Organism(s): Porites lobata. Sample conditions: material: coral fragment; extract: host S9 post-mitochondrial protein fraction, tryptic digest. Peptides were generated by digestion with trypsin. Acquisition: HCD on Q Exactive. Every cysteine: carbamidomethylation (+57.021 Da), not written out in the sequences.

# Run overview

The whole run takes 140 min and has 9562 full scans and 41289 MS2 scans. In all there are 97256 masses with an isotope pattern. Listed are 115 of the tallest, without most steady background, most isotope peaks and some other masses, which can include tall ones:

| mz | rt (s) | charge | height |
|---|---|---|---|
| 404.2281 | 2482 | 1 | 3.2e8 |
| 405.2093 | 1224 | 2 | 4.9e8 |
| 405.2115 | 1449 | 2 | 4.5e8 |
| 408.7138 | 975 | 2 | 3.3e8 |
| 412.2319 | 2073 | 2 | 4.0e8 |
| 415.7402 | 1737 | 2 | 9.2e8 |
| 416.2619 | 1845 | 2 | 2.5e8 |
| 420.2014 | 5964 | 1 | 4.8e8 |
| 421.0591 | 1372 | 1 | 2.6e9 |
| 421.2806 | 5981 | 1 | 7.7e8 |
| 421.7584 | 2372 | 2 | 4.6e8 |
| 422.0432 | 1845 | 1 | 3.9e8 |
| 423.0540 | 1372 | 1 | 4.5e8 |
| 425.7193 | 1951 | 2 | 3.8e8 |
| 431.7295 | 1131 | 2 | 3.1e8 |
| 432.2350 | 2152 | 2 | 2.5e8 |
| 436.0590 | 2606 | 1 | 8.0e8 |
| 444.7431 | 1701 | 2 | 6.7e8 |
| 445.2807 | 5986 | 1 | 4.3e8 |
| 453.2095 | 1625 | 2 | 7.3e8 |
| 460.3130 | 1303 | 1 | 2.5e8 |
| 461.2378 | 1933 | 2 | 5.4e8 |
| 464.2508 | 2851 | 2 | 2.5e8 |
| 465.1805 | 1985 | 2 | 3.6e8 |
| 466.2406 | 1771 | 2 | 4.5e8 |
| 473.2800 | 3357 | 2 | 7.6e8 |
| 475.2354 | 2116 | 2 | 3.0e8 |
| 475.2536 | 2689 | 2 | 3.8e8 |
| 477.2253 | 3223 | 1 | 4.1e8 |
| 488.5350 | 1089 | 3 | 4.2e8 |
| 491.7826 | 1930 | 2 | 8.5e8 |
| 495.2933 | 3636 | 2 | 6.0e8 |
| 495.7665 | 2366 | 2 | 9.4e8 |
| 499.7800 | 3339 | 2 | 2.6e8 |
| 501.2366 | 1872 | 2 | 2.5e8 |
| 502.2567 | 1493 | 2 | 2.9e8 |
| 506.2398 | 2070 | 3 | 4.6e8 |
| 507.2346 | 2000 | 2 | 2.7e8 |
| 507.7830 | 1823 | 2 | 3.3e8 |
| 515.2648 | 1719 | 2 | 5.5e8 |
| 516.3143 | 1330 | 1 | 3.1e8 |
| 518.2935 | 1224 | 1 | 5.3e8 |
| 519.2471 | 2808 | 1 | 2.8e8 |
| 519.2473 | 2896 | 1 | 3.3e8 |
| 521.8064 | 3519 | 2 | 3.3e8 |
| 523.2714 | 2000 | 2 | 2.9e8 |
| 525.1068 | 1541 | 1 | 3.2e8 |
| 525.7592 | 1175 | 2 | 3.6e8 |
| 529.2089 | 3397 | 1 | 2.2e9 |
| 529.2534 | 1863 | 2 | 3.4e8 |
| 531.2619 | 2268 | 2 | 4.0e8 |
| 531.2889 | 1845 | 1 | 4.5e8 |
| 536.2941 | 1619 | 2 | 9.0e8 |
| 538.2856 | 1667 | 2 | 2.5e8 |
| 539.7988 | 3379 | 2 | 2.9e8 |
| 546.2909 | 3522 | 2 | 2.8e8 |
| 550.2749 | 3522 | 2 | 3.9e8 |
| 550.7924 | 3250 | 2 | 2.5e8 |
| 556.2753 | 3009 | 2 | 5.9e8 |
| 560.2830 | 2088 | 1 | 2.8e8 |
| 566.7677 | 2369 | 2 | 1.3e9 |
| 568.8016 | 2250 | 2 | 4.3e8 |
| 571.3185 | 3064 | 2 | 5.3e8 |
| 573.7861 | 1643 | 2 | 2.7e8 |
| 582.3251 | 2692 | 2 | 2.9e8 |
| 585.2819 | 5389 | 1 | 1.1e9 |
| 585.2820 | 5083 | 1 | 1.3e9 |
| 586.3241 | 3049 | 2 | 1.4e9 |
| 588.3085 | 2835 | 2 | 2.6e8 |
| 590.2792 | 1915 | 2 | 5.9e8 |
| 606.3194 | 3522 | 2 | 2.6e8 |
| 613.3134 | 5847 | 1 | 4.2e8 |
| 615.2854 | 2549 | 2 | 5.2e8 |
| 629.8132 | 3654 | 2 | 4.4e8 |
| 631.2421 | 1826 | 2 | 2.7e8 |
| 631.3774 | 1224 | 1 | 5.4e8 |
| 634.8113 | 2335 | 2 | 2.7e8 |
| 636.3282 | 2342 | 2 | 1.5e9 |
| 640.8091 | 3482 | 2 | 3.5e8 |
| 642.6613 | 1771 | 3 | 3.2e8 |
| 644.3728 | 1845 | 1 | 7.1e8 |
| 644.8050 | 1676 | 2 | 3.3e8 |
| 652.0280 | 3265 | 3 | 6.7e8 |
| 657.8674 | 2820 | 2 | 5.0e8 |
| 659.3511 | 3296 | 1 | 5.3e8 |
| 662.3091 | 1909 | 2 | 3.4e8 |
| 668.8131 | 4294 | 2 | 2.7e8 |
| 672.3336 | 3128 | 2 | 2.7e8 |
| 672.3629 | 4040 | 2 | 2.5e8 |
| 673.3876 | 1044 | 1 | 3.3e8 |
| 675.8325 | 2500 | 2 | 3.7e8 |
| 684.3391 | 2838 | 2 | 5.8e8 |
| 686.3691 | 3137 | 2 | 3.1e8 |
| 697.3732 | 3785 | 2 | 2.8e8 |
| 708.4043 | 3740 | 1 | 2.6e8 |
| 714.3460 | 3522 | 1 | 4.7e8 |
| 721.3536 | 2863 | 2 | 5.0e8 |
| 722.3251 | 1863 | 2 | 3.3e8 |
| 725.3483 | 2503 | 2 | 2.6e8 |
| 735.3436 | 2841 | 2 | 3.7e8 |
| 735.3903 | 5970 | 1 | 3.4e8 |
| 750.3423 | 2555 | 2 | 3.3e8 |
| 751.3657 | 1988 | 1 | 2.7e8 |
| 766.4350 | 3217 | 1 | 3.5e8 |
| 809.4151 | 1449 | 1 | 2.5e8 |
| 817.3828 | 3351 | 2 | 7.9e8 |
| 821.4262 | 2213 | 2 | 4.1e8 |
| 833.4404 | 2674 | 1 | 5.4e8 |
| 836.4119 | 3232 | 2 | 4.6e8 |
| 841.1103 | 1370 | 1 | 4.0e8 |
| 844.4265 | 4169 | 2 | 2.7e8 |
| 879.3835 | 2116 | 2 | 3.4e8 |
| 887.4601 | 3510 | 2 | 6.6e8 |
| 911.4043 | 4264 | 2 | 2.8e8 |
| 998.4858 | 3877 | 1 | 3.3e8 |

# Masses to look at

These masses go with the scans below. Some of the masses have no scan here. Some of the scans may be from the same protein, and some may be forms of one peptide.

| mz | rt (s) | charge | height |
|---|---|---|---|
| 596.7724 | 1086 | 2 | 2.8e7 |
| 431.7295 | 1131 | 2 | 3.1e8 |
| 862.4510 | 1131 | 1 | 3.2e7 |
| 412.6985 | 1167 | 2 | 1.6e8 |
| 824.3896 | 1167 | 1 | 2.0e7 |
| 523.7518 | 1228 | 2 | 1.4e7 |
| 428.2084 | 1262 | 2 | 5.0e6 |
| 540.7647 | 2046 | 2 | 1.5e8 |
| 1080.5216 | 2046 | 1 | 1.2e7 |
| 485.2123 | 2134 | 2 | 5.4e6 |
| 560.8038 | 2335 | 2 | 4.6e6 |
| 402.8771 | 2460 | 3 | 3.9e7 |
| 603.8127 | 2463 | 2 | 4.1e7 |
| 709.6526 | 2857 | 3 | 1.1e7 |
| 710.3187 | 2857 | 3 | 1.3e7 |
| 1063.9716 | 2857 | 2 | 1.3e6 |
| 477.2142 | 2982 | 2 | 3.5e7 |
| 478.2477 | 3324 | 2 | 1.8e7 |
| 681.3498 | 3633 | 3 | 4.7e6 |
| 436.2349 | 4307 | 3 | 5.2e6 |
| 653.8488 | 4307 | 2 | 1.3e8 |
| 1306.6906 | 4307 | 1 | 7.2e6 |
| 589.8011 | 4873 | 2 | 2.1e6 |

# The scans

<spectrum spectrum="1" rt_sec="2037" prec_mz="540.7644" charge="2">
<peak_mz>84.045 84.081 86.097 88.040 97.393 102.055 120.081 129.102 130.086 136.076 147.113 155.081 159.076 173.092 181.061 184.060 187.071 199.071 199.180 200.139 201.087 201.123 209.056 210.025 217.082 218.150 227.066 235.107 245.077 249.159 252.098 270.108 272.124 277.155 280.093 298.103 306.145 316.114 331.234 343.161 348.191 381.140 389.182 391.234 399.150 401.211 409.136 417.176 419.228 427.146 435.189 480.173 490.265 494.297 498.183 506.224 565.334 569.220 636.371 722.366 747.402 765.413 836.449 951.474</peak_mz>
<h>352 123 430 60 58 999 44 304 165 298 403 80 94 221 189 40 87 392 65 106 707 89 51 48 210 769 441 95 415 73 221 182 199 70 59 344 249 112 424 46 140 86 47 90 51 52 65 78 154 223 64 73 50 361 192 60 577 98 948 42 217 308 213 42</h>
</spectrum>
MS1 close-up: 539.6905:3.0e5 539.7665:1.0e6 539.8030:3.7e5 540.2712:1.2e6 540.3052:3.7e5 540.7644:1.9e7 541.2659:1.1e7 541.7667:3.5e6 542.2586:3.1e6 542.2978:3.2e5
Potential peptides:
- EDAEAAYIAK (confident, 99%)
Source protein: ACB domain-containing protein (PLOB_00024463, A0ABN8RTM8)
Labelled peaks:
- 147.113: y1
- 218.150: y2
- 331.234: y3
- 494.297: y4
- 565.334: y5
- 636.371: y6
- 765.413: y7
- 836.449: y8
- 951.474: y9
- 245.077: b2
- 316.114: b3
- 129.102: y1-18
- 130.086: y1-17
- 200.139: y2-18
- 201.123: y2-17
- 747.402: y7-18
- 227.066: b2-18
- 298.103: b3-18
- 427.146: b4-18
- 498.183: b5-18
- 569.220: b6-18
- 102.055: a1
- 217.082: a2
- 159.076: int DA-28
- 173.092: int AE-28
- 187.071: int DA
- 201.087: int AE
- 235.107: int AY
- 249.159: int YI-28
- 272.124: int AEA
- 277.155: int YI
- 306.145: int AAY
- 343.161: int AEAA
- 348.191: int AYI
- 419.228: int AAYI
- 435.189: int EAAY
- 84.045: immonium E-18
- 84.081: immonium K-17
- 86.097: immonium L/I
- 88.040: immonium D
- 136.076: immonium Y

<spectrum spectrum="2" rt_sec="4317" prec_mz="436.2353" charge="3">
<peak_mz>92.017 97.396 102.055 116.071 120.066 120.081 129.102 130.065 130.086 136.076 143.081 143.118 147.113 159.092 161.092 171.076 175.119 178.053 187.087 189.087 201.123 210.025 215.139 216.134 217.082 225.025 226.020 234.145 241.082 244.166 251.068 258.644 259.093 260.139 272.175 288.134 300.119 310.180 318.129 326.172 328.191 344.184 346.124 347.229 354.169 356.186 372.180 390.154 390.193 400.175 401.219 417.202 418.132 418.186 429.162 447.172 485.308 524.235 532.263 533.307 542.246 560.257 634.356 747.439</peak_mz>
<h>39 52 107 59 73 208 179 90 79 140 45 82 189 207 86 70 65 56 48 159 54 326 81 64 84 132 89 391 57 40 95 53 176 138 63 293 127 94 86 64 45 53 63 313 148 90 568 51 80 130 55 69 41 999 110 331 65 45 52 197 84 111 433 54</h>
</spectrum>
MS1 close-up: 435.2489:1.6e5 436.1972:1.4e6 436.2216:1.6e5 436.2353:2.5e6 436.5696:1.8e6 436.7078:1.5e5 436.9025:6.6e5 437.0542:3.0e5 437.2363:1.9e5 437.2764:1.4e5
Potential peptides:
- TSEEIITWLSK (confident, 99%)
Source protein: Protein disulfide-isomerase (PLOB_00012322, A0ABN8QYD3)
Labelled peaks:
- 147.113: y1
- 234.145: y2
- 347.229: y3
- 533.307: y4
- 634.356: y5
- 747.439: y6
- 189.087: b2
- 318.129: b3
- 447.172: b4
- 560.257: b5
- 129.102: y1-18
- 130.086: y1-17
- 216.134: y2-18
- 258.644: y4-17^2
- 171.076: b2-18
- 300.119: b3-18
- 429.162: b4-18
- 542.246: b5-18
- 161.092: a2
- 532.263: a5
- 346.124: int SEE
- 401.219: int ITW
- 102.055: immonium E
- 159.092: immonium W

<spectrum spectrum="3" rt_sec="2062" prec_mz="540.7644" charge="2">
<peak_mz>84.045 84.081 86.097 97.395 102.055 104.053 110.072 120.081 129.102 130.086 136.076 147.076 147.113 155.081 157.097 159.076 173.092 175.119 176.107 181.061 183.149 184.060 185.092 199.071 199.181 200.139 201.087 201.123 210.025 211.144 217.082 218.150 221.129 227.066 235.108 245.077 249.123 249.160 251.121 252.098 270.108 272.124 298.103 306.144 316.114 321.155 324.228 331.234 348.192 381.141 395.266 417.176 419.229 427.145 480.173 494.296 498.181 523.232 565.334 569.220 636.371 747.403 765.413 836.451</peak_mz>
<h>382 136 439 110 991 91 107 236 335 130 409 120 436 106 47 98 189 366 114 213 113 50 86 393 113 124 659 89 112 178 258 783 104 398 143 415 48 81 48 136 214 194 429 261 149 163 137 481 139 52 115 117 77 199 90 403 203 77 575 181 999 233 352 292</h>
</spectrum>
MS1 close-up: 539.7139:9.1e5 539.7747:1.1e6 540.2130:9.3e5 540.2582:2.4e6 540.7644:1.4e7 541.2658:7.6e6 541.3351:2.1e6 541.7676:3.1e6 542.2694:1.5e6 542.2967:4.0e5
Same precursor as scan 1 and at about the same time. The peaks in common include scan 1's y1, y2, y3, y4, y5, y6, y7 and y8.
Potential peptides:
- EDAEAAYIAK (confident, 99%)
Source protein: ACB domain-containing protein (PLOB_00024463, A0ABN8RTM8)
Labelled peaks:
- 147.113: y1
- 218.150: y2
- 331.234: y3
- 494.296: y4
- 565.334: y5
- 636.371: y6
- 765.413: y7
- 836.451: y8
- 245.077: b2
- 316.114: b3
- 129.102: y1-18
- 130.086: y1-17
- 200.139: y2-18
- 201.123: y2-17
- 747.403: y7-18
- 227.066: b2-18
- 298.103: b3-18
- 427.145: b4-18
- 498.181: b5-18
- 569.220: b6-18
- 102.055: a1
- 217.082: a2
- 173.092: int AE-28
- 201.087: int AE
- 235.108: int AY
- 272.124: int AEA
- 306.144: int AAY
- 348.192: int AYI
- 419.229: int AAYI
- 84.045: immonium E-18
- 84.081: immonium K-17
- 86.097: immonium L/I
- 136.076: immonium Y

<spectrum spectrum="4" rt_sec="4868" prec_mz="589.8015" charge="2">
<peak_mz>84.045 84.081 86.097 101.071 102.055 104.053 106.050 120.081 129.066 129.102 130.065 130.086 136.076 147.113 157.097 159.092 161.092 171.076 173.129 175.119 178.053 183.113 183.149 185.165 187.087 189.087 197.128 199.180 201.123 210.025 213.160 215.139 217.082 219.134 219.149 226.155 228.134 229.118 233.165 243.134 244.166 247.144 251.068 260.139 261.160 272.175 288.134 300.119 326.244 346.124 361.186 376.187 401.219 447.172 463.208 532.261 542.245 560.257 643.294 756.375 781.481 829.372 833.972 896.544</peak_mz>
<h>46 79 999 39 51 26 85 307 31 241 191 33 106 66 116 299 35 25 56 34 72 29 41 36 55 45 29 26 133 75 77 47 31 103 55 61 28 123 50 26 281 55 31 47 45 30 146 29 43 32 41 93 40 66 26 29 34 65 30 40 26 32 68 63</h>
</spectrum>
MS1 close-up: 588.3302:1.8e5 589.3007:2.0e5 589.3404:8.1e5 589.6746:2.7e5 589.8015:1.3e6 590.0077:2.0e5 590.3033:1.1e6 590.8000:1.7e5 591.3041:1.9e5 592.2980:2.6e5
Against scan 2, the neutral mass is about 128.10 Da lighter. The peaks in common include that scan's b2, b4 and b5. Moved by the same mass: that scan's y2 to 106.050 (y1 here), y3 to 219.134 (y2 here).
Potential peptides:
- TSEEIITWLS (probable, 85%)
Source protein: Protein disulfide-isomerase (PLOB_00012322, A0ABN8QYD3)
Labelled peaks:
- 106.050: y1
- 219.134: y2
- 189.087: b2
- 447.172: b4
- 560.257: b5
- 201.123: y2-18
- 171.076: b2-18
- 300.119: b3-18
- 542.245: b5-18
- 756.375: b7-18
- 161.092: a2
- 532.261: a5
- 346.124: int SEE
- 401.219: int ITW
- 84.045: immonium E-18
- 86.097: immonium L/I
- 102.055: immonium E
- 159.092: immonium W

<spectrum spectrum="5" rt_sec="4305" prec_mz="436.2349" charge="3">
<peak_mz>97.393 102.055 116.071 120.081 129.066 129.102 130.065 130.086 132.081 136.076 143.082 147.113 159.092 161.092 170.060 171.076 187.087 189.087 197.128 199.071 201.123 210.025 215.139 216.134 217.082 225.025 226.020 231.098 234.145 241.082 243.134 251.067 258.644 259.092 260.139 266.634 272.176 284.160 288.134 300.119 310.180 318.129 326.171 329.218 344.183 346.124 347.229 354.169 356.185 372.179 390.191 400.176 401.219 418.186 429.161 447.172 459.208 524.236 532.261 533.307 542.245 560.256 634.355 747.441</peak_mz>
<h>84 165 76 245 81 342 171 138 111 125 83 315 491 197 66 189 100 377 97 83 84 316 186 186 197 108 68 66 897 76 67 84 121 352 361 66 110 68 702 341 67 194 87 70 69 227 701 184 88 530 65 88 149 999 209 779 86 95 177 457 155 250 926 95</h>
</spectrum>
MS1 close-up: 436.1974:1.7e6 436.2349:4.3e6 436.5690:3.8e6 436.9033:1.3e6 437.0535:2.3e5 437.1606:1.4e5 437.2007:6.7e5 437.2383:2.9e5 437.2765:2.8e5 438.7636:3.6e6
Same precursor as scan 2 and at about the same time. The peaks in common include that scan's b4, b5, y1, y2, y3, y4, y5 and y6.
Potential peptides:
- TSEEIITWLSK (confident, 99%)
Source protein: Protein disulfide-isomerase (PLOB_00012322, A0ABN8QYD3)
Labelled peaks:
- 147.113: y1
- 234.145: y2
- 347.229: y3
- 533.307: y4
- 634.355: y5
- 747.441: y6
- 189.087: b2
- 318.129: b3
- 447.172: b4
- 560.256: b5
- 129.102: y1-18
- 130.086: y1-17
- 216.134: y2-18
- 329.218: y3-18
- 258.644: y4-17^2
- 171.076: b2-18
- 300.119: b3-18
- 429.161: b4-18
- 542.245: b5-18
- 161.092: a2
- 532.261: a5
- 197.128: int IT-18
- 199.071: int SE-18
- 201.123: int LS
- 215.139: int IT
- 217.082: int SE
- 231.098: int EE-28
- 241.082: int EE-18
- 243.134: int EI
- 259.092: int EE
- 260.139: int TW-28
- 288.134: int TW
- 346.124: int SEE
- 354.169: int EEI-18
- 372.179: int EEI
- 401.219: int ITW
- 459.208: int SEEI
- 102.055: immonium E
- 159.092: immonium W

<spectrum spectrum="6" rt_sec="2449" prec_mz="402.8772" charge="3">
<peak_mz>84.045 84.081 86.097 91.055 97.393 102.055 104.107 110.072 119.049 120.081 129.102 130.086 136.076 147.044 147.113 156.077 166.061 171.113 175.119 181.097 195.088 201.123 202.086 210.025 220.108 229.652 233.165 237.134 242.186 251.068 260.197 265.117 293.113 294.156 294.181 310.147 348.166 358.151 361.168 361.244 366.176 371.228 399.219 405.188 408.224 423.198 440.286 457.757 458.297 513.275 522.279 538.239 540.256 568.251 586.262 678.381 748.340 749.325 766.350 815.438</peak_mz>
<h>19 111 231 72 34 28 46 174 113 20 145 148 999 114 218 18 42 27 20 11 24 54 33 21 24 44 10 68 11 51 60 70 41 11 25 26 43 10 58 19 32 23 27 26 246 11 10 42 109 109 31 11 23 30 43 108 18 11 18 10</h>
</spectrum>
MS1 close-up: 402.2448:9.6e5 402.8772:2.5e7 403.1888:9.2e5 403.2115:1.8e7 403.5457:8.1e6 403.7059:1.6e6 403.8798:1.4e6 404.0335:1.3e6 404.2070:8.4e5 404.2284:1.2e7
Potential peptides:
- YEVHGYPTIK (confident, 99%)
Source protein: Protein disulfide-isomerase (PLOB_00012322, A0ABN8QYD3)
Labelled peaks:
- 147.113: y1
- 260.197: y2
- 361.244: y3
- 458.297: y4
- 229.652: y4^2
- 678.381: y6
- 815.438: y7
- 408.224: y7^2
- 457.757: y8^2
- 522.279: y9^2
- 293.113: b2
- 586.262: b5
- 749.325: b6
- 129.102: y1-18
- 130.086: y1-17
- 242.186: y2-18
- 440.286: y4-18
- 399.219: y7-18^2
- 513.275: y9-18^2
- 568.251: b5-18
- 265.117: a2
- 195.088: int HG
- 237.134: int VH
- 294.156: int VHG
- 348.166: int EVH-18
- 358.151: int HGY
- 366.176: int EVH
- 423.198: int EVHG
- 84.045: immonium E-18
- 84.081: immonium K-17
- 86.097: immonium L/I
- 102.055: immonium E
- 110.072: immonium H
- 136.076: immonium Y

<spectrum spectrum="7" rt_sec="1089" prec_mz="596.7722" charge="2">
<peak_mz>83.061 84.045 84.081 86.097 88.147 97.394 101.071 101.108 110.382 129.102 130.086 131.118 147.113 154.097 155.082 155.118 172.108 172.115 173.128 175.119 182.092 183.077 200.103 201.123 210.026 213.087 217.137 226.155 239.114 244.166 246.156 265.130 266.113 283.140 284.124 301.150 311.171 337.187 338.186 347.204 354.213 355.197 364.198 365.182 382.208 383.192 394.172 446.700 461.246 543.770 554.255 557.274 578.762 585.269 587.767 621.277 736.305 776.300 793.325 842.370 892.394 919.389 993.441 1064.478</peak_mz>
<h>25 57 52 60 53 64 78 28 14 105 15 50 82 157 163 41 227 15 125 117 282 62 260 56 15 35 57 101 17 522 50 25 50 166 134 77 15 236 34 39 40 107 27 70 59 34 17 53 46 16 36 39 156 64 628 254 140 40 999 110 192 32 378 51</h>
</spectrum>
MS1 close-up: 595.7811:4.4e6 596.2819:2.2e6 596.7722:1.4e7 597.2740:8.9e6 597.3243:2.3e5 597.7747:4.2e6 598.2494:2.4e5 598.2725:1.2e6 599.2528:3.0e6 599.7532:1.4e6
Potential peptides:
- QATVGDCNTAR (confident, 99%)
Source protein: ACB domain-containing protein (PLOB_00024463, A0ABN8RTM8)
Labelled peaks:
- 175.119: y1
- 246.156: y2
- 347.204: y3
- 461.246: y4
- 621.277: y5
- 736.305: y6
- 793.325: y7
- 892.394: y8
- 446.700: y8^2
- 993.441: y9
- 1064.478: y10
- 200.103: b2
- 301.150: b3
- 776.300: y7-17
- 182.092: b2-18
- 183.077: b2-17
- 283.140: b3-18
- 284.124: b3-17
- 382.208: b4-18
- 383.192: b4-17
- 554.255: b6-18
- 101.071: a1
- 172.108: a2
- 587.767: prec-18^2
- 173.128: int TV-28
- 201.123: int TV
- 84.045: immonium Q-17

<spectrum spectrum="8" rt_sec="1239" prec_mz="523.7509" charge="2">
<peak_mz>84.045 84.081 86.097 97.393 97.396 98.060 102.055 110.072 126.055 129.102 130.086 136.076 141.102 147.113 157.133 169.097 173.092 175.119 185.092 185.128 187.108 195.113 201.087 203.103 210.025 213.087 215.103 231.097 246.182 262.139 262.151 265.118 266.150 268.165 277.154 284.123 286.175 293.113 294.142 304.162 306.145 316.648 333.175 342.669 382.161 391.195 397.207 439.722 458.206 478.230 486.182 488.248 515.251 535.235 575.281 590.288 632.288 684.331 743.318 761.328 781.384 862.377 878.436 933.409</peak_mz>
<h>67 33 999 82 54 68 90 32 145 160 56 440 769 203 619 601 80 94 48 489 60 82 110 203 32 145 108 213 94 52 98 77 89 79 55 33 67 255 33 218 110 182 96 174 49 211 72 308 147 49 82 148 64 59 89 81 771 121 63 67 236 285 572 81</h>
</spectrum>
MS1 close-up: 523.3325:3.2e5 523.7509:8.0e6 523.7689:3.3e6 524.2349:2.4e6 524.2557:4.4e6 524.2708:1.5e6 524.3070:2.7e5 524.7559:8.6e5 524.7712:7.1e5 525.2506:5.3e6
Potential peptides:
- LATEPSDADK (probable, 90%)
Source protein: ACB domain-containing protein (PLOB_00024463, A0ABN8RTM8)
Labelled peaks:
- 147.113: y1
- 262.139: y2
- 333.175: y3
- 535.235: y5
- 632.288: y6
- 316.648: y6^2
- 761.328: y7
- 862.377: y8
- 933.409: y9
- 185.128: b2
- 286.175: b3
- 129.102: y1-18
- 130.086: y1-17
- 743.318: y7-18
- 458.206: y9-18^2
- 268.165: b3-18
- 397.207: b4-18
- 157.133: a2
- 486.182: int PSDAD
- 84.045: immonium E-18
- 84.081: immonium K-17
- 86.097: immonium L/I
- 102.055: immonium E

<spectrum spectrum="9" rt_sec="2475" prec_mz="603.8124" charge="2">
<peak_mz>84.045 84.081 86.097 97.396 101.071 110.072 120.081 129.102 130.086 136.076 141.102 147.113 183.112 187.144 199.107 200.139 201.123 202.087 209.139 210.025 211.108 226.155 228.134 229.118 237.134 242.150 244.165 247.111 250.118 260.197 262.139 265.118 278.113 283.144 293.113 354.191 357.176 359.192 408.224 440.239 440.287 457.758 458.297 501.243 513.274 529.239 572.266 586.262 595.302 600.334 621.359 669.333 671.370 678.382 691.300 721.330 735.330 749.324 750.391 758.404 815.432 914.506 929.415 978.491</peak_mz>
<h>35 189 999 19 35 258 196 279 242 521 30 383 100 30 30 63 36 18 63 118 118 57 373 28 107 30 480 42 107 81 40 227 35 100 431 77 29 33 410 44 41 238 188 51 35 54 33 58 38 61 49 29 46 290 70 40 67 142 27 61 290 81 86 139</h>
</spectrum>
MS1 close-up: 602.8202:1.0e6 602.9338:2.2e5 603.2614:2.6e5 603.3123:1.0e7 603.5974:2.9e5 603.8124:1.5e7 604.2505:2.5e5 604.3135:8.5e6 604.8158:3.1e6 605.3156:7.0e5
The same neutral mass as scan 6, in a different charge state and at about the same time. Shared peaks include scan 6's b6, y1, y2, y4, y6, y7, y7^2 and y8^2.
Potential peptides:
- YEVHGYPTIK (confident, 99%)
Source protein: Protein disulfide-isomerase (PLOB_00012322, A0ABN8QYD3)
Labelled peaks:
- 147.113: y1
- 260.197: y2
- 458.297: y4
- 621.359: y5
- 678.382: y6
- 815.432: y7
- 408.224: y7^2
- 914.506: y8
- 457.758: y8^2
- 293.113: b2
- 529.239: b4
- 586.262: b5
- 749.324: b6
- 129.102: y1-18
- 130.086: y1-17
- 440.287: y4-18
- 513.274: y9-18^2
- 929.415: b8-18
- 265.118: a2
- 501.243: a4
- 721.330: a6
- 595.302: prec-17^2
- 199.107: int PT
- 201.123: int EV-28
- 209.139: int VH-28
- 211.108: int EV-18
- 229.118: int EV
- 237.134: int VH
- 84.045: immonium E-18
- 84.081: immonium K-17
- 86.097: immonium L/I
- 110.072: immonium H
- 136.076: immonium Y

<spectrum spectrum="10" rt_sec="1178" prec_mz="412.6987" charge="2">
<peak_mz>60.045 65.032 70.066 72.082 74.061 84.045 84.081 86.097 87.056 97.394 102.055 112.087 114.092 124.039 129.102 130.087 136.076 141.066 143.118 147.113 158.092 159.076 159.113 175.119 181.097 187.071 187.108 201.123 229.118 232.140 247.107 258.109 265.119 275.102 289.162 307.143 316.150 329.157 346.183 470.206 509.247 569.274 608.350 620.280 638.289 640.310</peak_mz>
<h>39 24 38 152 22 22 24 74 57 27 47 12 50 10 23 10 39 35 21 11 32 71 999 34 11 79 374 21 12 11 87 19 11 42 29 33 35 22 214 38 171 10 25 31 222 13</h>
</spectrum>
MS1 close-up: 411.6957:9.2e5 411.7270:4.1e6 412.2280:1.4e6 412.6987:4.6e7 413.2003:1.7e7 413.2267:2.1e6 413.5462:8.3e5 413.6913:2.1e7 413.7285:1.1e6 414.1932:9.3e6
Potential peptides:
- SVEYGGGR (confident, 99%)
Source protein: Protein disulfide-isomerase (PLOB_00012322, A0ABN8QYD3)
Labelled peaks:
- 175.119: y1
- 232.140: y2
- 289.162: y3
- 346.183: y4
- 509.247: y5
- 638.289: y6
- 187.108: b2
- 316.150: b3
- 158.092: y1-17
- 329.157: y4-17
- 620.280: y6-18
- 60.045: a1
- 159.113: a2
- 201.123: int VE-28
- 229.118: int VE
- 72.082: immonium V
- 84.045: immonium E-18
- 102.055: immonium E
- 112.087: immonium R-17
- 136.076: immonium Y

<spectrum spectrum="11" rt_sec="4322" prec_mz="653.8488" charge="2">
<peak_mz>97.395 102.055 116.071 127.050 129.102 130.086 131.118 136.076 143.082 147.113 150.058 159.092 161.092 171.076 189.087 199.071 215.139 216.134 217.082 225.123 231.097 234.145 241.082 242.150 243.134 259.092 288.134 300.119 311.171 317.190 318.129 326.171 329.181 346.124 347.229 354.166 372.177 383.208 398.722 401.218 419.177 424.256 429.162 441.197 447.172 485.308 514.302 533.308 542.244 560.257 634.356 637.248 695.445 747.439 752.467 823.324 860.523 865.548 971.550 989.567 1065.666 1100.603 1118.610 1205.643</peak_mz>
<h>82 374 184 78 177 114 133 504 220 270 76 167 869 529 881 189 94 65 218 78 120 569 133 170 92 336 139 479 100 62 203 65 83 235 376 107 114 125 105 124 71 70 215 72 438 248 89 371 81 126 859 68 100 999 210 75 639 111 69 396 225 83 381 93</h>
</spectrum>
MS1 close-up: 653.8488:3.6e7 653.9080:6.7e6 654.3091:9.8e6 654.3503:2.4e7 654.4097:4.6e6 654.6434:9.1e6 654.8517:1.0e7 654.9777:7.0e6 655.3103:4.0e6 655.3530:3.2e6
Same neutral mass as scan 5, at another charge and at about the same time. Shared peaks include that scan's b4, b5, y1, y2, y3, y4, y5 and y6.
Potential peptides:
- TSEEIITWLSK (confident, 99%)
Source protein: Protein disulfide-isomerase (PLOB_00012322, A0ABN8QYD3)
Labelled peaks:
- 147.113: y1
- 234.145: y2
- 347.229: y3
- 533.308: y4
- 634.356: y5
- 747.439: y6
- 860.523: y7
- 989.567: y8
- 1118.610: y9
- 1205.643: y10
- 189.087: b2
- 318.129: b3
- 447.172: b4
- 560.257: b5
- 129.102: y1-18
- 130.086: y1-17
- 216.134: y2-18
- 971.550: y8-18
- 1100.603: y9-18
- 171.076: b2-18
- 300.119: b3-18
- 429.162: b4-18
- 542.244: b5-18
- 161.092: a2
- 419.177: a4
- 199.071: int SE-18
- 215.139: int IT
- 217.082: int SE
- 225.123: int EI-18
- 231.097: int EE-28
- 241.082: int EE-18
- 243.134: int EI
- 259.092: int EE
- 288.134: int TW
- 346.124: int SEE
- 354.166: int EEI-18
- 372.177: int EEI
- 383.208: int ITW-18
- 401.218: int ITW
- 514.302: int IITW
- 102.055: immonium E
- 159.092: immonium W

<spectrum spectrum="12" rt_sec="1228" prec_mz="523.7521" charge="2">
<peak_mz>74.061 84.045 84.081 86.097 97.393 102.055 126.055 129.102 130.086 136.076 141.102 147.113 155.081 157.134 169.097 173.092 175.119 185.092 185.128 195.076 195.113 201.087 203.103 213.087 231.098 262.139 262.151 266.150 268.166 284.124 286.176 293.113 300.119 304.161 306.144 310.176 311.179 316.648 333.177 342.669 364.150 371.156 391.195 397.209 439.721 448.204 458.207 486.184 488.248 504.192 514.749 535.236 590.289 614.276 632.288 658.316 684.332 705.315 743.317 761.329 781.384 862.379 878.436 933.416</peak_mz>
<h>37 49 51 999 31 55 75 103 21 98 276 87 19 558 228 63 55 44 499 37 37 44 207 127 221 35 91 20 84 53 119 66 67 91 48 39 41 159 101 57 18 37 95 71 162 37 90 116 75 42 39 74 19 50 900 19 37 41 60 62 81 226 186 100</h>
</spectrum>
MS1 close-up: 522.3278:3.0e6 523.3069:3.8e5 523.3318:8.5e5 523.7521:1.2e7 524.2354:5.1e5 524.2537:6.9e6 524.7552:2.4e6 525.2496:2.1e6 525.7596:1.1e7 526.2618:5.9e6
Same precursor as scan 8 and at about the same time. Recurring here: scan 8's y2, y3, y5, y6, y6^2, y7, y8 and y9.
Potential peptides:
- LATEPSDADK (confident, 99%)
Source protein: ACB domain-containing protein (PLOB_00024463, A0ABN8RTM8)
Labelled peaks:
- 147.113: y1
- 262.139: y2
- 333.177: y3
- 448.204: y4
- 535.236: y5
- 632.288: y6
- 316.648: y6^2
- 761.329: y7
- 862.379: y8
- 933.416: y9
- 185.128: b2
- 286.176: b3
- 129.102: y1-18
- 130.086: y1-17
- 614.276: y6-18
- 743.317: y7-18
- 458.207: y9-18^2
- 268.166: b3-18
- 397.209: b4-18
- 157.134: a2
- 514.749: prec-18^2
- 155.081: int AT-18
- 173.092: int AT
- 185.092: int PS
- 203.103: int TE-28
- 213.087: int TE-18
- 231.098: int TE
- 300.119: int PSD
- 371.156: int PSDA
- 486.184: int PSDAD
- 74.061: immonium T
- 84.045: immonium E-18
- 84.081: immonium K-17
- 86.097: immonium L/I
- 102.055: immonium E

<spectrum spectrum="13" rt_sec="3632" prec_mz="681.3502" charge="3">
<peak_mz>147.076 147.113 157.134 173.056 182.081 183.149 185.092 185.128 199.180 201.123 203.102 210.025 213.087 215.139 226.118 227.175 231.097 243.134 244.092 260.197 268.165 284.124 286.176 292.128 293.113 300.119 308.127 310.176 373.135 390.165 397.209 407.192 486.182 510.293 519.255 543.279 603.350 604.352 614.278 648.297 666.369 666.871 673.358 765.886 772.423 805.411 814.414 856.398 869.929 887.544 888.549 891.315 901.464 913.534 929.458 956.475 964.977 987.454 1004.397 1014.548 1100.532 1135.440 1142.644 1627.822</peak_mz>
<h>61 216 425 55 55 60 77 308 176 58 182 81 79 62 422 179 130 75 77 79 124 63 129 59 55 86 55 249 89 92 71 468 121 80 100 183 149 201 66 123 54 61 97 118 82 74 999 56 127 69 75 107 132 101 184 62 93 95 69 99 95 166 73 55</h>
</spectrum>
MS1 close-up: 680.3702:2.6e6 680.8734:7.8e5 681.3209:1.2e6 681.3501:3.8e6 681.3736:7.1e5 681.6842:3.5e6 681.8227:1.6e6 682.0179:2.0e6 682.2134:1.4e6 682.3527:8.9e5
Compared with scan 12, the neutral mass is about 995.54 Da heavier. The peaks in common include that scan's b2, b3 and y1. Moved by the same mass, divided by the ion's charge: scan 12's y6 to 1627.822 (y14 here), y6^2 to 814.414 (y14^2 here).
Potential peptides:
- LATEPSDADKLEVYSLYK (confident, 99%)
Source protein: ACB domain-containing protein (PLOB_00024463, A0ABN8RTM8)
Labelled peaks:
- 147.113: y1
- 310.176: y2
- 510.293: y4
- 673.358: y5
- 772.423: y6
- 901.464: y7
- 1014.548: y8
- 1142.644: y9
- 765.886: y13^2
- 1627.822: y14
- 814.414: y14^2
- 929.458: y16^2
- 964.977: y17^2
- 185.128: b2
- 286.176: b3
- 147.076: y2-17^2
- 805.411: y14-18^2
- 869.929: y15-18^2
- 268.165: b3-18
- 397.209: b4-18
- 157.134: a2
- 185.092: int PS
- 201.123: int SL
- 203.102: int TE-28
- 213.087: int TE-18
- 215.139: int LE-28
- 231.097: int TE
- 243.134: int LE
- 300.119: int PSD
- 486.182: int PSDAD
- 614.278: int PSDADK

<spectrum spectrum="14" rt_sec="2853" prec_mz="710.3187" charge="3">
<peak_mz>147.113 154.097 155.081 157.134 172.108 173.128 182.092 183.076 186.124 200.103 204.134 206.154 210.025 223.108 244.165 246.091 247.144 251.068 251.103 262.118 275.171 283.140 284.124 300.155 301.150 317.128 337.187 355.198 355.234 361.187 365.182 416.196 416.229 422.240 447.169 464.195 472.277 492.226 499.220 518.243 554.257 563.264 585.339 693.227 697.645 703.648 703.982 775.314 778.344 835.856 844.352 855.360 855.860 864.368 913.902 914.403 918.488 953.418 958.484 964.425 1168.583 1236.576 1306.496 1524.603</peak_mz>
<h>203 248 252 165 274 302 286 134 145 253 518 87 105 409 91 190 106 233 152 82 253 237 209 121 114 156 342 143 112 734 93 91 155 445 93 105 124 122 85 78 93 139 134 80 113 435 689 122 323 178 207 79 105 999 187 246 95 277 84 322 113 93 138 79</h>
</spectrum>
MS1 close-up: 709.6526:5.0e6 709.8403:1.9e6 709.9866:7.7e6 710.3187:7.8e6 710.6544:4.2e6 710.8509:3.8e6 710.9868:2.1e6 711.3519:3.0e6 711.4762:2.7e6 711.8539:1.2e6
Potential peptides:
- QATVGDCNTARPGMMDFAGK via the M+2 peak (confident, 99%)
Source protein: ACB domain-containing protein (PLOB_00024463, A0ABN8RTM8)
Labelled peaks:
- 147.113: y1
- 204.134: y2
- 275.171: y3
- 422.240: y4
- 953.418: y9
- 778.344: y14^2
- 835.856: y15^2
- 864.368: y16^2
- 913.902: y17^2
- 964.425: y18^2
- 200.103: b2
- 301.150: b3
- 186.124: y2-18
- 855.360: y16-18^2
- 855.860: y16-17^2
- 182.092: b2-18
- 183.076: b2-17
- 283.140: b3-18
- 284.124: b3-17
- 554.257: b6-18
- 844.352: b16-18^2
- 172.108: a2
- 703.648: prec-18^3
- 703.982: prec-17^3
- 155.081: int PG
- 914.403: y17^2 13C

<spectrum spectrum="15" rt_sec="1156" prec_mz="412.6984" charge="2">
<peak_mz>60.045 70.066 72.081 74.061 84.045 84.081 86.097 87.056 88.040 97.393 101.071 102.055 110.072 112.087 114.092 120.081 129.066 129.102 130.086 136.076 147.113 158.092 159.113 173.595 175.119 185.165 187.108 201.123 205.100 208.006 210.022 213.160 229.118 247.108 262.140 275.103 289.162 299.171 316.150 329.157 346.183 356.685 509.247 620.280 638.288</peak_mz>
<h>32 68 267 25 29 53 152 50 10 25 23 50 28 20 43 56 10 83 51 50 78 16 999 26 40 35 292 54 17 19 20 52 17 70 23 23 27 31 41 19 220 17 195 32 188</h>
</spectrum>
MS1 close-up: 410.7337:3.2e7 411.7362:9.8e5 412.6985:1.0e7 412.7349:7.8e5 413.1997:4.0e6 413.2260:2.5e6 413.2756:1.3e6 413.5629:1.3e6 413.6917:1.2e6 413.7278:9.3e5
Same precursor as scan 10 and at about the same time. Shared peaks include that scan's b2, b3, y1, y3, y4, y5 and y6.
Potential peptides:
- SVEYGGGR (confident, 99%)
Source protein: Protein disulfide-isomerase (PLOB_00012322, A0ABN8QYD3)
Labelled peaks:
- 175.119: y1
- 289.162: y3
- 346.183: y4
- 173.595: y4^2
- 509.247: y5
- 638.288: y6
- 187.108: b2
- 316.150: b3
- 158.092: y1-17
- 329.157: y4-17
- 620.280: y6-18
- 60.045: a1
- 159.113: a2
- 201.123: int VE-28
- 229.118: int VE
- 72.081: immonium V
- 84.045: immonium E-18
- 102.055: immonium E
- 112.087: immonium R-17
- 136.076: immonium Y

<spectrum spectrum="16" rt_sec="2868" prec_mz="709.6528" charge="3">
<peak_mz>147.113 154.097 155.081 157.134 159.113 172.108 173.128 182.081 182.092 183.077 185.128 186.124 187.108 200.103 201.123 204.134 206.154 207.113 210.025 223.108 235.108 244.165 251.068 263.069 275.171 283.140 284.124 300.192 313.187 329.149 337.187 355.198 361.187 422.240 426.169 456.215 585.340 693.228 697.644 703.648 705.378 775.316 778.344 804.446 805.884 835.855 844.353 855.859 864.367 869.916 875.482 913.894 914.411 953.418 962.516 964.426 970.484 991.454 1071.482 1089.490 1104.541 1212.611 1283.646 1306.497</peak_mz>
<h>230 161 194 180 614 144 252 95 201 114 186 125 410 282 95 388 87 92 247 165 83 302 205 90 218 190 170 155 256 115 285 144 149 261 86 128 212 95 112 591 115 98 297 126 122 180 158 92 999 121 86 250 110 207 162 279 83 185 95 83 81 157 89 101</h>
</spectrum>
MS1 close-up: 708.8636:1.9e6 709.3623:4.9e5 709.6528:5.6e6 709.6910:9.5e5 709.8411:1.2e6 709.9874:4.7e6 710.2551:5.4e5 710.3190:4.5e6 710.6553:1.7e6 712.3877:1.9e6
Potential peptides:
- QATVGDCNTARPGMMDFAGK (confident, 99%)
Source protein: ACB domain-containing protein (PLOB_00024463, A0ABN8RTM8)
Labelled peaks:
- 147.113: y1
- 204.134: y2
- 275.171: y3
- 422.240: y4
- 953.418: y9
- 778.344: y14^2
- 835.855: y15^2
- 864.367: y16^2
- 913.894: y17^2
- 964.426: y18^2
- 200.103: b2
- 186.124: y2-18
- 187.108: y2-17
- 855.859: y16-17^2
- 182.092: b2-18
- 183.077: b2-17
- 283.140: b3-18
- 284.124: b3-17
- 844.353: b16-18^2
- 172.108: a2
- 703.648: prec-18^3
- 155.081: int PG
- 173.128: int TV-28
- 201.123: int TV

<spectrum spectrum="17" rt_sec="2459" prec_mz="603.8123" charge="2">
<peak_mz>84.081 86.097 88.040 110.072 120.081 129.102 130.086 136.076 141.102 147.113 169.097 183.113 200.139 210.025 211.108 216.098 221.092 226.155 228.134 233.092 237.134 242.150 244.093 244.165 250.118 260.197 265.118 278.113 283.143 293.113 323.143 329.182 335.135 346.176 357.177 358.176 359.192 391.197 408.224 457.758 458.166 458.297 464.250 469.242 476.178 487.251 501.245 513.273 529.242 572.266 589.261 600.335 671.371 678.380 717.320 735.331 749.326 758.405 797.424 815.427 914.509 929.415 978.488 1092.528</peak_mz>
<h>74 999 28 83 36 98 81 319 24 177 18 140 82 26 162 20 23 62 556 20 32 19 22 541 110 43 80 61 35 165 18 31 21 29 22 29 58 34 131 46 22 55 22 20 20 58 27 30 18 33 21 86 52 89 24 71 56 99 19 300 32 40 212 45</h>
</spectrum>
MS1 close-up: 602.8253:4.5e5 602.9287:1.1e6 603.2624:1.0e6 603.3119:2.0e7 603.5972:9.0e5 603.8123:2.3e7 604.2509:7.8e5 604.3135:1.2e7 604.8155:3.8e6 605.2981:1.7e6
The same precursor as scan 9 and at about the same time. The peaks in common include that scan's b6, y1, y2, y4, y6, y7^2, y8 and y8^2.
Potential peptides:
- YEVHGYPTIK (probable, 95%)
Source protein: Protein disulfide-isomerase (PLOB_00012322, A0ABN8QYD3)
Labelled peaks:
- 147.113: y1
- 260.197: y2
- 458.297: y4
- 678.380: y6
- 408.224: y7^2
- 914.509: y8
- 457.758: y8^2
- 293.113: b2
- 529.242: b4
- 749.326: b6
- 129.102: y1-18
- 130.086: y1-17
- 797.424: y7-18
- 513.273: y9-18^2
- 929.415: b8-18
- 265.118: a2
- 501.245: a4
- 221.092: int GY
- 237.134: int VH
- 84.081: immonium K-17
- 86.097: immonium L/I
- 110.072: immonium H
- 136.076: immonium Y
Probably co-isolated: INYGSALQDPK [z=2] - b2 228.134, y2 244.165, y3 359.192, b3 391.197, y4 487.251, y5 600.335, y6 671.371, y7 758.405, y8 815.427, y9 978.488, y10 1092.528

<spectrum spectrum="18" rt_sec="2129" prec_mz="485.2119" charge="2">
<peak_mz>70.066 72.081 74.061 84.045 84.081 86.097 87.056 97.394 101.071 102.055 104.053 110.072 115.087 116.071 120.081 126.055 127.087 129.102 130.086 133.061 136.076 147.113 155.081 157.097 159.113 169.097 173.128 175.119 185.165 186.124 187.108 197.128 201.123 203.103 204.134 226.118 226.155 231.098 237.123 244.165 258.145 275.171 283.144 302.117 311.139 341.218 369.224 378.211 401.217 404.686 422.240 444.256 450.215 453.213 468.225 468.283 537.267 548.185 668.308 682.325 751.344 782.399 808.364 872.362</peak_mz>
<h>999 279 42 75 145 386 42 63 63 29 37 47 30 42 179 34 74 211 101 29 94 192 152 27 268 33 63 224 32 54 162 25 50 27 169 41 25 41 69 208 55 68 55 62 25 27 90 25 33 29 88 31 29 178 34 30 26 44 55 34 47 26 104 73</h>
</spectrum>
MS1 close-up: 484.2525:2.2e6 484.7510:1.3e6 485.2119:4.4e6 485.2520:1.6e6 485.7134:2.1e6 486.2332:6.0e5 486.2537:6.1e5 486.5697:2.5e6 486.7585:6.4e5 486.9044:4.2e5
Compared with scan 16, the neutral mass is about 1157.53 Da lighter. The peaks in common include scan 16's y1, y2, y3 and y4.
Potential peptides:
- PGM[Oxidation]MDFAGK (confident, 98%)
Source protein: ACB domain-containing protein (PLOB_00024463, A0ABN8RTM8)
Labelled peaks:
- 147.113: y1
- 204.134: y2
- 275.171: y3
- 422.240: y4
- 537.267: y5
- 668.308: y6
- 872.362: y8
- 155.081: b2
- 302.117: b3
- 548.185: b5
- 129.102: y1-18
- 130.086: y1-17
- 186.124: y2-18
- 187.108: y2-17
- 258.145: y3-17
- 751.344: y7-64
- 808.364: y8-64
- 127.087: a2
- 453.213: prec-64^2
- 70.066: immonium P
- 84.081: immonium K-17
- 104.053: immonium M
- 120.081: immonium F

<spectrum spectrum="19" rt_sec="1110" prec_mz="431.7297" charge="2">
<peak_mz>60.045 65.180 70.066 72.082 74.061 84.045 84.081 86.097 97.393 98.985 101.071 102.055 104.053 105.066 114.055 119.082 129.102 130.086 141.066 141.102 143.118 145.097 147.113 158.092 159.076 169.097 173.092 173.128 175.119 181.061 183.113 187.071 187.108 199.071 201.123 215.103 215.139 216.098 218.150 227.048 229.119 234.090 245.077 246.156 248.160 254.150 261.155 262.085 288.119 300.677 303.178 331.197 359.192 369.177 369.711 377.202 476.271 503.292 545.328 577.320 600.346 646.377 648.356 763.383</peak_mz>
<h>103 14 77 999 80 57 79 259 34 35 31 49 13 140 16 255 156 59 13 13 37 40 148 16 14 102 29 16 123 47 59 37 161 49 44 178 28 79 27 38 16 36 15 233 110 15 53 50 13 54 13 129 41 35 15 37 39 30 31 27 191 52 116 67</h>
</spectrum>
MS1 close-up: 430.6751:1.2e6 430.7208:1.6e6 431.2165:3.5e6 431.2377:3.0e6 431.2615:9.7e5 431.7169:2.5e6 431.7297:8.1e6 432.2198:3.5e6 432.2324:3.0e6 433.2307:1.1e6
Potential peptides:
- VDATVETK (confident, 99%)
Source protein: Protein disulfide-isomerase (PLOB_00012322, A0ABN8QYD3)
Labelled peaks:
- 147.113: y1
- 248.160: y2
- 377.202: y3
- 476.271: y4
- 577.320: y5
- 648.356: y6
- 763.383: y7
- 215.103: b2
- 129.102: y1-18
- 130.086: y1-17
- 359.192: y3-18
- 369.177: b4-18
- 187.108: a2
- 288.119: int DAT
- 72.082: immonium V
- 74.061: immonium T
- 84.045: immonium E-18
- 84.081: immonium K-17
- 102.055: immonium E

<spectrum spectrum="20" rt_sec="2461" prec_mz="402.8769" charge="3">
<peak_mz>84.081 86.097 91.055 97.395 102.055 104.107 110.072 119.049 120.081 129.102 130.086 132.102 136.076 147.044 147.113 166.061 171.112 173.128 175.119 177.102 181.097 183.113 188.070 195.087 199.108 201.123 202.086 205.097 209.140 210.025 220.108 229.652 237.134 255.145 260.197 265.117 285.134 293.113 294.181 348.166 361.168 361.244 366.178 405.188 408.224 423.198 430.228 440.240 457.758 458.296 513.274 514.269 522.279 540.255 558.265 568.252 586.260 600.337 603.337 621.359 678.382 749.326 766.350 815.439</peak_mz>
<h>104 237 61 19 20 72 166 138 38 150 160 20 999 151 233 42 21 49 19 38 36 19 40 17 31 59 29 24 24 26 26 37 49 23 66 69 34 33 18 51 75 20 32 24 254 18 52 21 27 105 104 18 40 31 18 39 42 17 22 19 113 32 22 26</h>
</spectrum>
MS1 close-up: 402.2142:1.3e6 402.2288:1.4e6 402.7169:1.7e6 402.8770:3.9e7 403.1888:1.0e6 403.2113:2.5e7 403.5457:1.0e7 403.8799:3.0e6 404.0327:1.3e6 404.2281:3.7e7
The same precursor as scan 6 and at about the same time. The peaks in common include scan 6's y3, y4, y4^2, y6, y7, y7^2, y8^2 and y9^2.
Potential peptides:
- YEVHGYPTIK (confident, 99%)
Source protein: Protein disulfide-isomerase (PLOB_00012322, A0ABN8QYD3)
Labelled peaks:
- 147.113: y1
- 260.197: y2
- 361.244: y3
- 458.296: y4
- 229.652: y4^2
- 621.359: y5
- 678.382: y6
- 815.439: y7
- 408.224: y7^2
- 457.758: y8^2
- 522.279: y9^2
- 293.113: b2
- 586.260: b5
- 749.326: b6
- 129.102: y1-18
- 130.086: y1-17
- 513.274: y9-18^2
- 568.252: b5-18
- 265.117: a2
- 558.265: a5
- 171.112: int PT-28
- 181.097: int PT-18
- 195.087: int HG
- 199.108: int PT
- 209.140: int VH-28
- 237.134: int VH
- 348.166: int EVH-18
- 366.178: int EVH
- 423.198: int EVHG
- 84.081: immonium K-17
- 86.097: immonium L/I
- 102.055: immonium E
- 110.072: immonium H
- 136.076: immonium Y

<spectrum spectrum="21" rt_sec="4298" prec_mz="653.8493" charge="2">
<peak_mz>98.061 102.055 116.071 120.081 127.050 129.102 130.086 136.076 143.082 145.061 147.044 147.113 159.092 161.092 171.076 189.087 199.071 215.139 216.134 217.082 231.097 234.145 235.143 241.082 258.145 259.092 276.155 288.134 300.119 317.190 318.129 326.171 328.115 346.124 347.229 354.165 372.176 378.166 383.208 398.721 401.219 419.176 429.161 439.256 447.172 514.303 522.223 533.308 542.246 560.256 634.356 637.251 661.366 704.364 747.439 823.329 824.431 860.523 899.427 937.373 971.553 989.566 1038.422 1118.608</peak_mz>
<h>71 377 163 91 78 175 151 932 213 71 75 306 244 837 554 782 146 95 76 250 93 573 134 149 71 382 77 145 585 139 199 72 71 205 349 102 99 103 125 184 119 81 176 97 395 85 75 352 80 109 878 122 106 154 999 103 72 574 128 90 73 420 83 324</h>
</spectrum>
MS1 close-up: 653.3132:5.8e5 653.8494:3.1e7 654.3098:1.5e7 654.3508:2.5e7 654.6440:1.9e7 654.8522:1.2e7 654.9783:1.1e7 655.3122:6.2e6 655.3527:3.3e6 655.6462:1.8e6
Same neutral mass as scan 2, at another charge and at about the same time. Shared peaks include scan 2's b4, b5, y1, y2, y3, y4, y5 and y6.
Potential peptides:
- TSEEIITWLSK (confident, 99%)
Source protein: Protein disulfide-isomerase (PLOB_00012322, A0ABN8QYD3)
Labelled peaks:
- 147.113: y1
- 234.145: y2
- 347.229: y3
- 533.308: y4
- 634.356: y5
- 747.439: y6
- 860.523: y7
- 989.566: y8
- 1118.608: y9
- 189.087: b2
- 318.129: b3
- 447.172: b4
- 560.256: b5
- 129.102: y1-18
- 130.086: y1-17
- 216.134: y2-18
- 971.553: y8-18
- 171.076: b2-18
- 300.119: b3-18
- 429.161: b4-18
- 542.246: b5-18
- 161.092: a2
- 419.176: a4
- 199.071: int SE-18
- 215.139: int IT
- 217.082: int SE
- 231.097: int EE-28
- 241.082: int EE-18
- 259.092: int EE
- 288.134: int TW
- 328.115: int SEE-18
- 346.124: int SEE
- 354.165: int EEI-18
- 372.176: int EEI
- 383.208: int ITW-18
- 401.219: int ITW
- 514.303: int IITW
- 102.055: immonium E
- 159.092: immonium W

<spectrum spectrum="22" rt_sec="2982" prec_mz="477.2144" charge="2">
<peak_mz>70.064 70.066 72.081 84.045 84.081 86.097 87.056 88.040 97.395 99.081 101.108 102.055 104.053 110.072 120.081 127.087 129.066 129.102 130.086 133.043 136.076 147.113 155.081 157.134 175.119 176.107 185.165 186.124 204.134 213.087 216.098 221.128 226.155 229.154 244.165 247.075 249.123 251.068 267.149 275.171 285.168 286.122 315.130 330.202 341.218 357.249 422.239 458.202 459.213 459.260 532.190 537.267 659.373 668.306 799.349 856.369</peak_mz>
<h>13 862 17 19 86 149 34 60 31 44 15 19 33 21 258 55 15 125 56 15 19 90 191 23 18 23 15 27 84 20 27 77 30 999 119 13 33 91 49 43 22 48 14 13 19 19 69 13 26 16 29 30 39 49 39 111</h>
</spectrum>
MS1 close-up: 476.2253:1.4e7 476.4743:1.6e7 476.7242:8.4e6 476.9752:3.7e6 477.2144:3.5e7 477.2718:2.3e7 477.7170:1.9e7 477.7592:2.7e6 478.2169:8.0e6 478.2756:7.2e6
Relative to scan 18, this peptide measures about 16.00 Da lighter. Recurring here: that scan's b2, y1, y2, y3, y4, y5 and y6. Moved by the same mass: scan 18's b3 to 286.122, b5 to 532.190, y8 to 856.369.
Potential peptides:
- PGMMDFAGK (confident, 99%)
Source protein: ACB domain-containing protein (PLOB_00024463, A0ABN8RTM8)
Labelled peaks:
- 147.113: y1
- 204.134: y2
- 275.171: y3
- 422.239: y4
- 537.267: y5
- 668.306: y6
- 799.349: y7
- 856.369: y8
- 155.081: b2
- 286.122: b3
- 532.190: b5
- 129.102: y1-18
- 130.086: y1-17
- 186.124: y2-18
- 127.087: a2
- 129.066: int AG
- 247.075: int MD
- 70.066: immonium P
- 84.081: immonium K-17
- 88.040: immonium D
- 101.108: immonium K
- 104.053: immonium M
- 120.081: immonium F

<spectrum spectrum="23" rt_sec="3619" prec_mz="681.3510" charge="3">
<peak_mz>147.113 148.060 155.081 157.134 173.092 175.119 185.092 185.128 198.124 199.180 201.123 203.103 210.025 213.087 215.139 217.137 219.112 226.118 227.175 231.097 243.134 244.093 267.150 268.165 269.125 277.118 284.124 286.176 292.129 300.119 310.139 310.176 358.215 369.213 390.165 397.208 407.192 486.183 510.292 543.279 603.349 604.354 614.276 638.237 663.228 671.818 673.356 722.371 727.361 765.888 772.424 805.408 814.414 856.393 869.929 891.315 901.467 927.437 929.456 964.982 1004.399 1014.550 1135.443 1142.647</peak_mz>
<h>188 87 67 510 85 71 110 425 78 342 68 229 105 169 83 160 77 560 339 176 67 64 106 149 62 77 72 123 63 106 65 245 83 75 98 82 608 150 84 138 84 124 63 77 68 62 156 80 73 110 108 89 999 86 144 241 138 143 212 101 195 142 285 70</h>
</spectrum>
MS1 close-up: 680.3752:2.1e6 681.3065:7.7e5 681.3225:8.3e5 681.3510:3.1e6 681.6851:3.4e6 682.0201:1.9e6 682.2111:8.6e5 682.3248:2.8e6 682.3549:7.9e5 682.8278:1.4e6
The same precursor as scan 13 and at about the same time. The peaks in common include that scan's y6, y7, y8, y9, y13^2, y14^2, y16^2 and y17^2.
Potential peptides:
- LATEPSDADKLEVYSLYK (confident, 99%)
Source protein: ACB domain-containing protein (PLOB_00024463, A0ABN8RTM8)
Labelled peaks:
- 147.113: y1
- 310.176: y2
- 510.292: y4
- 673.356: y5
- 772.424: y6
- 901.467: y7
- 1014.550: y8
- 1142.647: y9
- 722.371: y12^2
- 765.888: y13^2
- 814.414: y14^2
- 929.456: y16^2
- 964.982: y17^2
- 185.128: b2
- 286.176: b3
- 805.408: y14-18^2
- 869.929: y15-18^2
- 268.165: b3-18
- 397.208: b4-18
- 157.134: a2
- 155.081: int AT-18
- 173.092: int AT
- 185.092: int PS
- 201.123: int SL
- 203.103: int TE-28
- 213.087: int TE-18
- 215.139: int LE-28
- 231.097: int TE
- 243.134: int LE
- 300.119: int PSD
- 486.183: int PSDAD
- 614.276: int PSDADK

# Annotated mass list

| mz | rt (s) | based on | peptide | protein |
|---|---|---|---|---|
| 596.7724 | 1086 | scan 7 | QATVGDCNTAR | ACB domain-containing protein (A0ABN8RTM8) |
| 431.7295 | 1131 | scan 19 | VDATVETK | Protein disulfide-isomerase (A0ABN8QYD3) |
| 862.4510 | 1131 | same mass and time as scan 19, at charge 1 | VDATVETK | Protein disulfide-isomerase (A0ABN8QYD3) |
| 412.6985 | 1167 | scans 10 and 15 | SVEYGGGR | Protein disulfide-isomerase (A0ABN8QYD3) |
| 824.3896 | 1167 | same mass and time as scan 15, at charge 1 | SVEYGGGR | Protein disulfide-isomerase (A0ABN8QYD3) |
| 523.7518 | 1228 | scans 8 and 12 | LATEPSDADK | ACB domain-containing protein (A0ABN8RTM8) |
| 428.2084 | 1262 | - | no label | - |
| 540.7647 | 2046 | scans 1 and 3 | EDAEAAYIAK | ACB domain-containing protein (A0ABN8RTM8) |
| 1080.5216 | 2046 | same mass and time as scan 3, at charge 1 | EDAEAAYIAK | ACB domain-containing protein (A0ABN8RTM8) |
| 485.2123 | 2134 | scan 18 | PGM[Oxidation]MDFAGK | ACB domain-containing protein (A0ABN8RTM8) |
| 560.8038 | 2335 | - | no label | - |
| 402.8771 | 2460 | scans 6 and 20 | YEVHGYPTIK | Protein disulfide-isomerase (A0ABN8QYD3) |
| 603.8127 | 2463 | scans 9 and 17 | YEVHGYPTIK | Protein disulfide-isomerase (A0ABN8QYD3) |
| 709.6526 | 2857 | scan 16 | QATVGDCNTARPGMMDFAGK | ACB domain-containing protein (A0ABN8RTM8) |
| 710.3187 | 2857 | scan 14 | QATVGDCNTARPGMMDFAGK via the M+2 peak | ACB domain-containing protein (A0ABN8RTM8) |
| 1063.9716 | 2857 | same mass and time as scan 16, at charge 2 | QATVGDCNTARPGMMDFAGK | ACB domain-containing protein (A0ABN8RTM8) |
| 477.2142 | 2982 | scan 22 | PGMMDFAGK | ACB domain-containing protein (A0ABN8RTM8) |
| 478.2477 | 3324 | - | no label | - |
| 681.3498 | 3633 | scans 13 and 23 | LATEPSDADKLEVYSLYK | ACB domain-containing protein (A0ABN8RTM8) |
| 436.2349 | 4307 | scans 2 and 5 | TSEEIITWLSK | Protein disulfide-isomerase (A0ABN8QYD3) |
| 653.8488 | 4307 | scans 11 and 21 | TSEEIITWLSK | Protein disulfide-isomerase (A0ABN8QYD3) |
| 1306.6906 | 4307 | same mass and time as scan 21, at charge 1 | TSEEIITWLSK | Protein disulfide-isomerase (A0ABN8QYD3) |
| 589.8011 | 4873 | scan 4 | TSEEIITWLS | Protein disulfide-isomerase (A0ABN8QYD3) |

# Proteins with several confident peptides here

- Scans 1, 3, 7, 8, 12, 13, 14, 16, 18, 22 and 23: 6 peptides of ACB domain-containing protein (PLOB_00024463, A0ABN8RTM8). These scans cover residues 13-50 and 65-74 of its 83 residues.
- Scans 2, 4, 5, 6, 9, 10, 11, 15, 17, 19, 20 and 21: 5 peptides of Protein disulfide-isomerase (PLOB_00012322, A0ABN8QYD3). These scans cover residues 86-93, 98-107 and 114-132 of its 524 residues.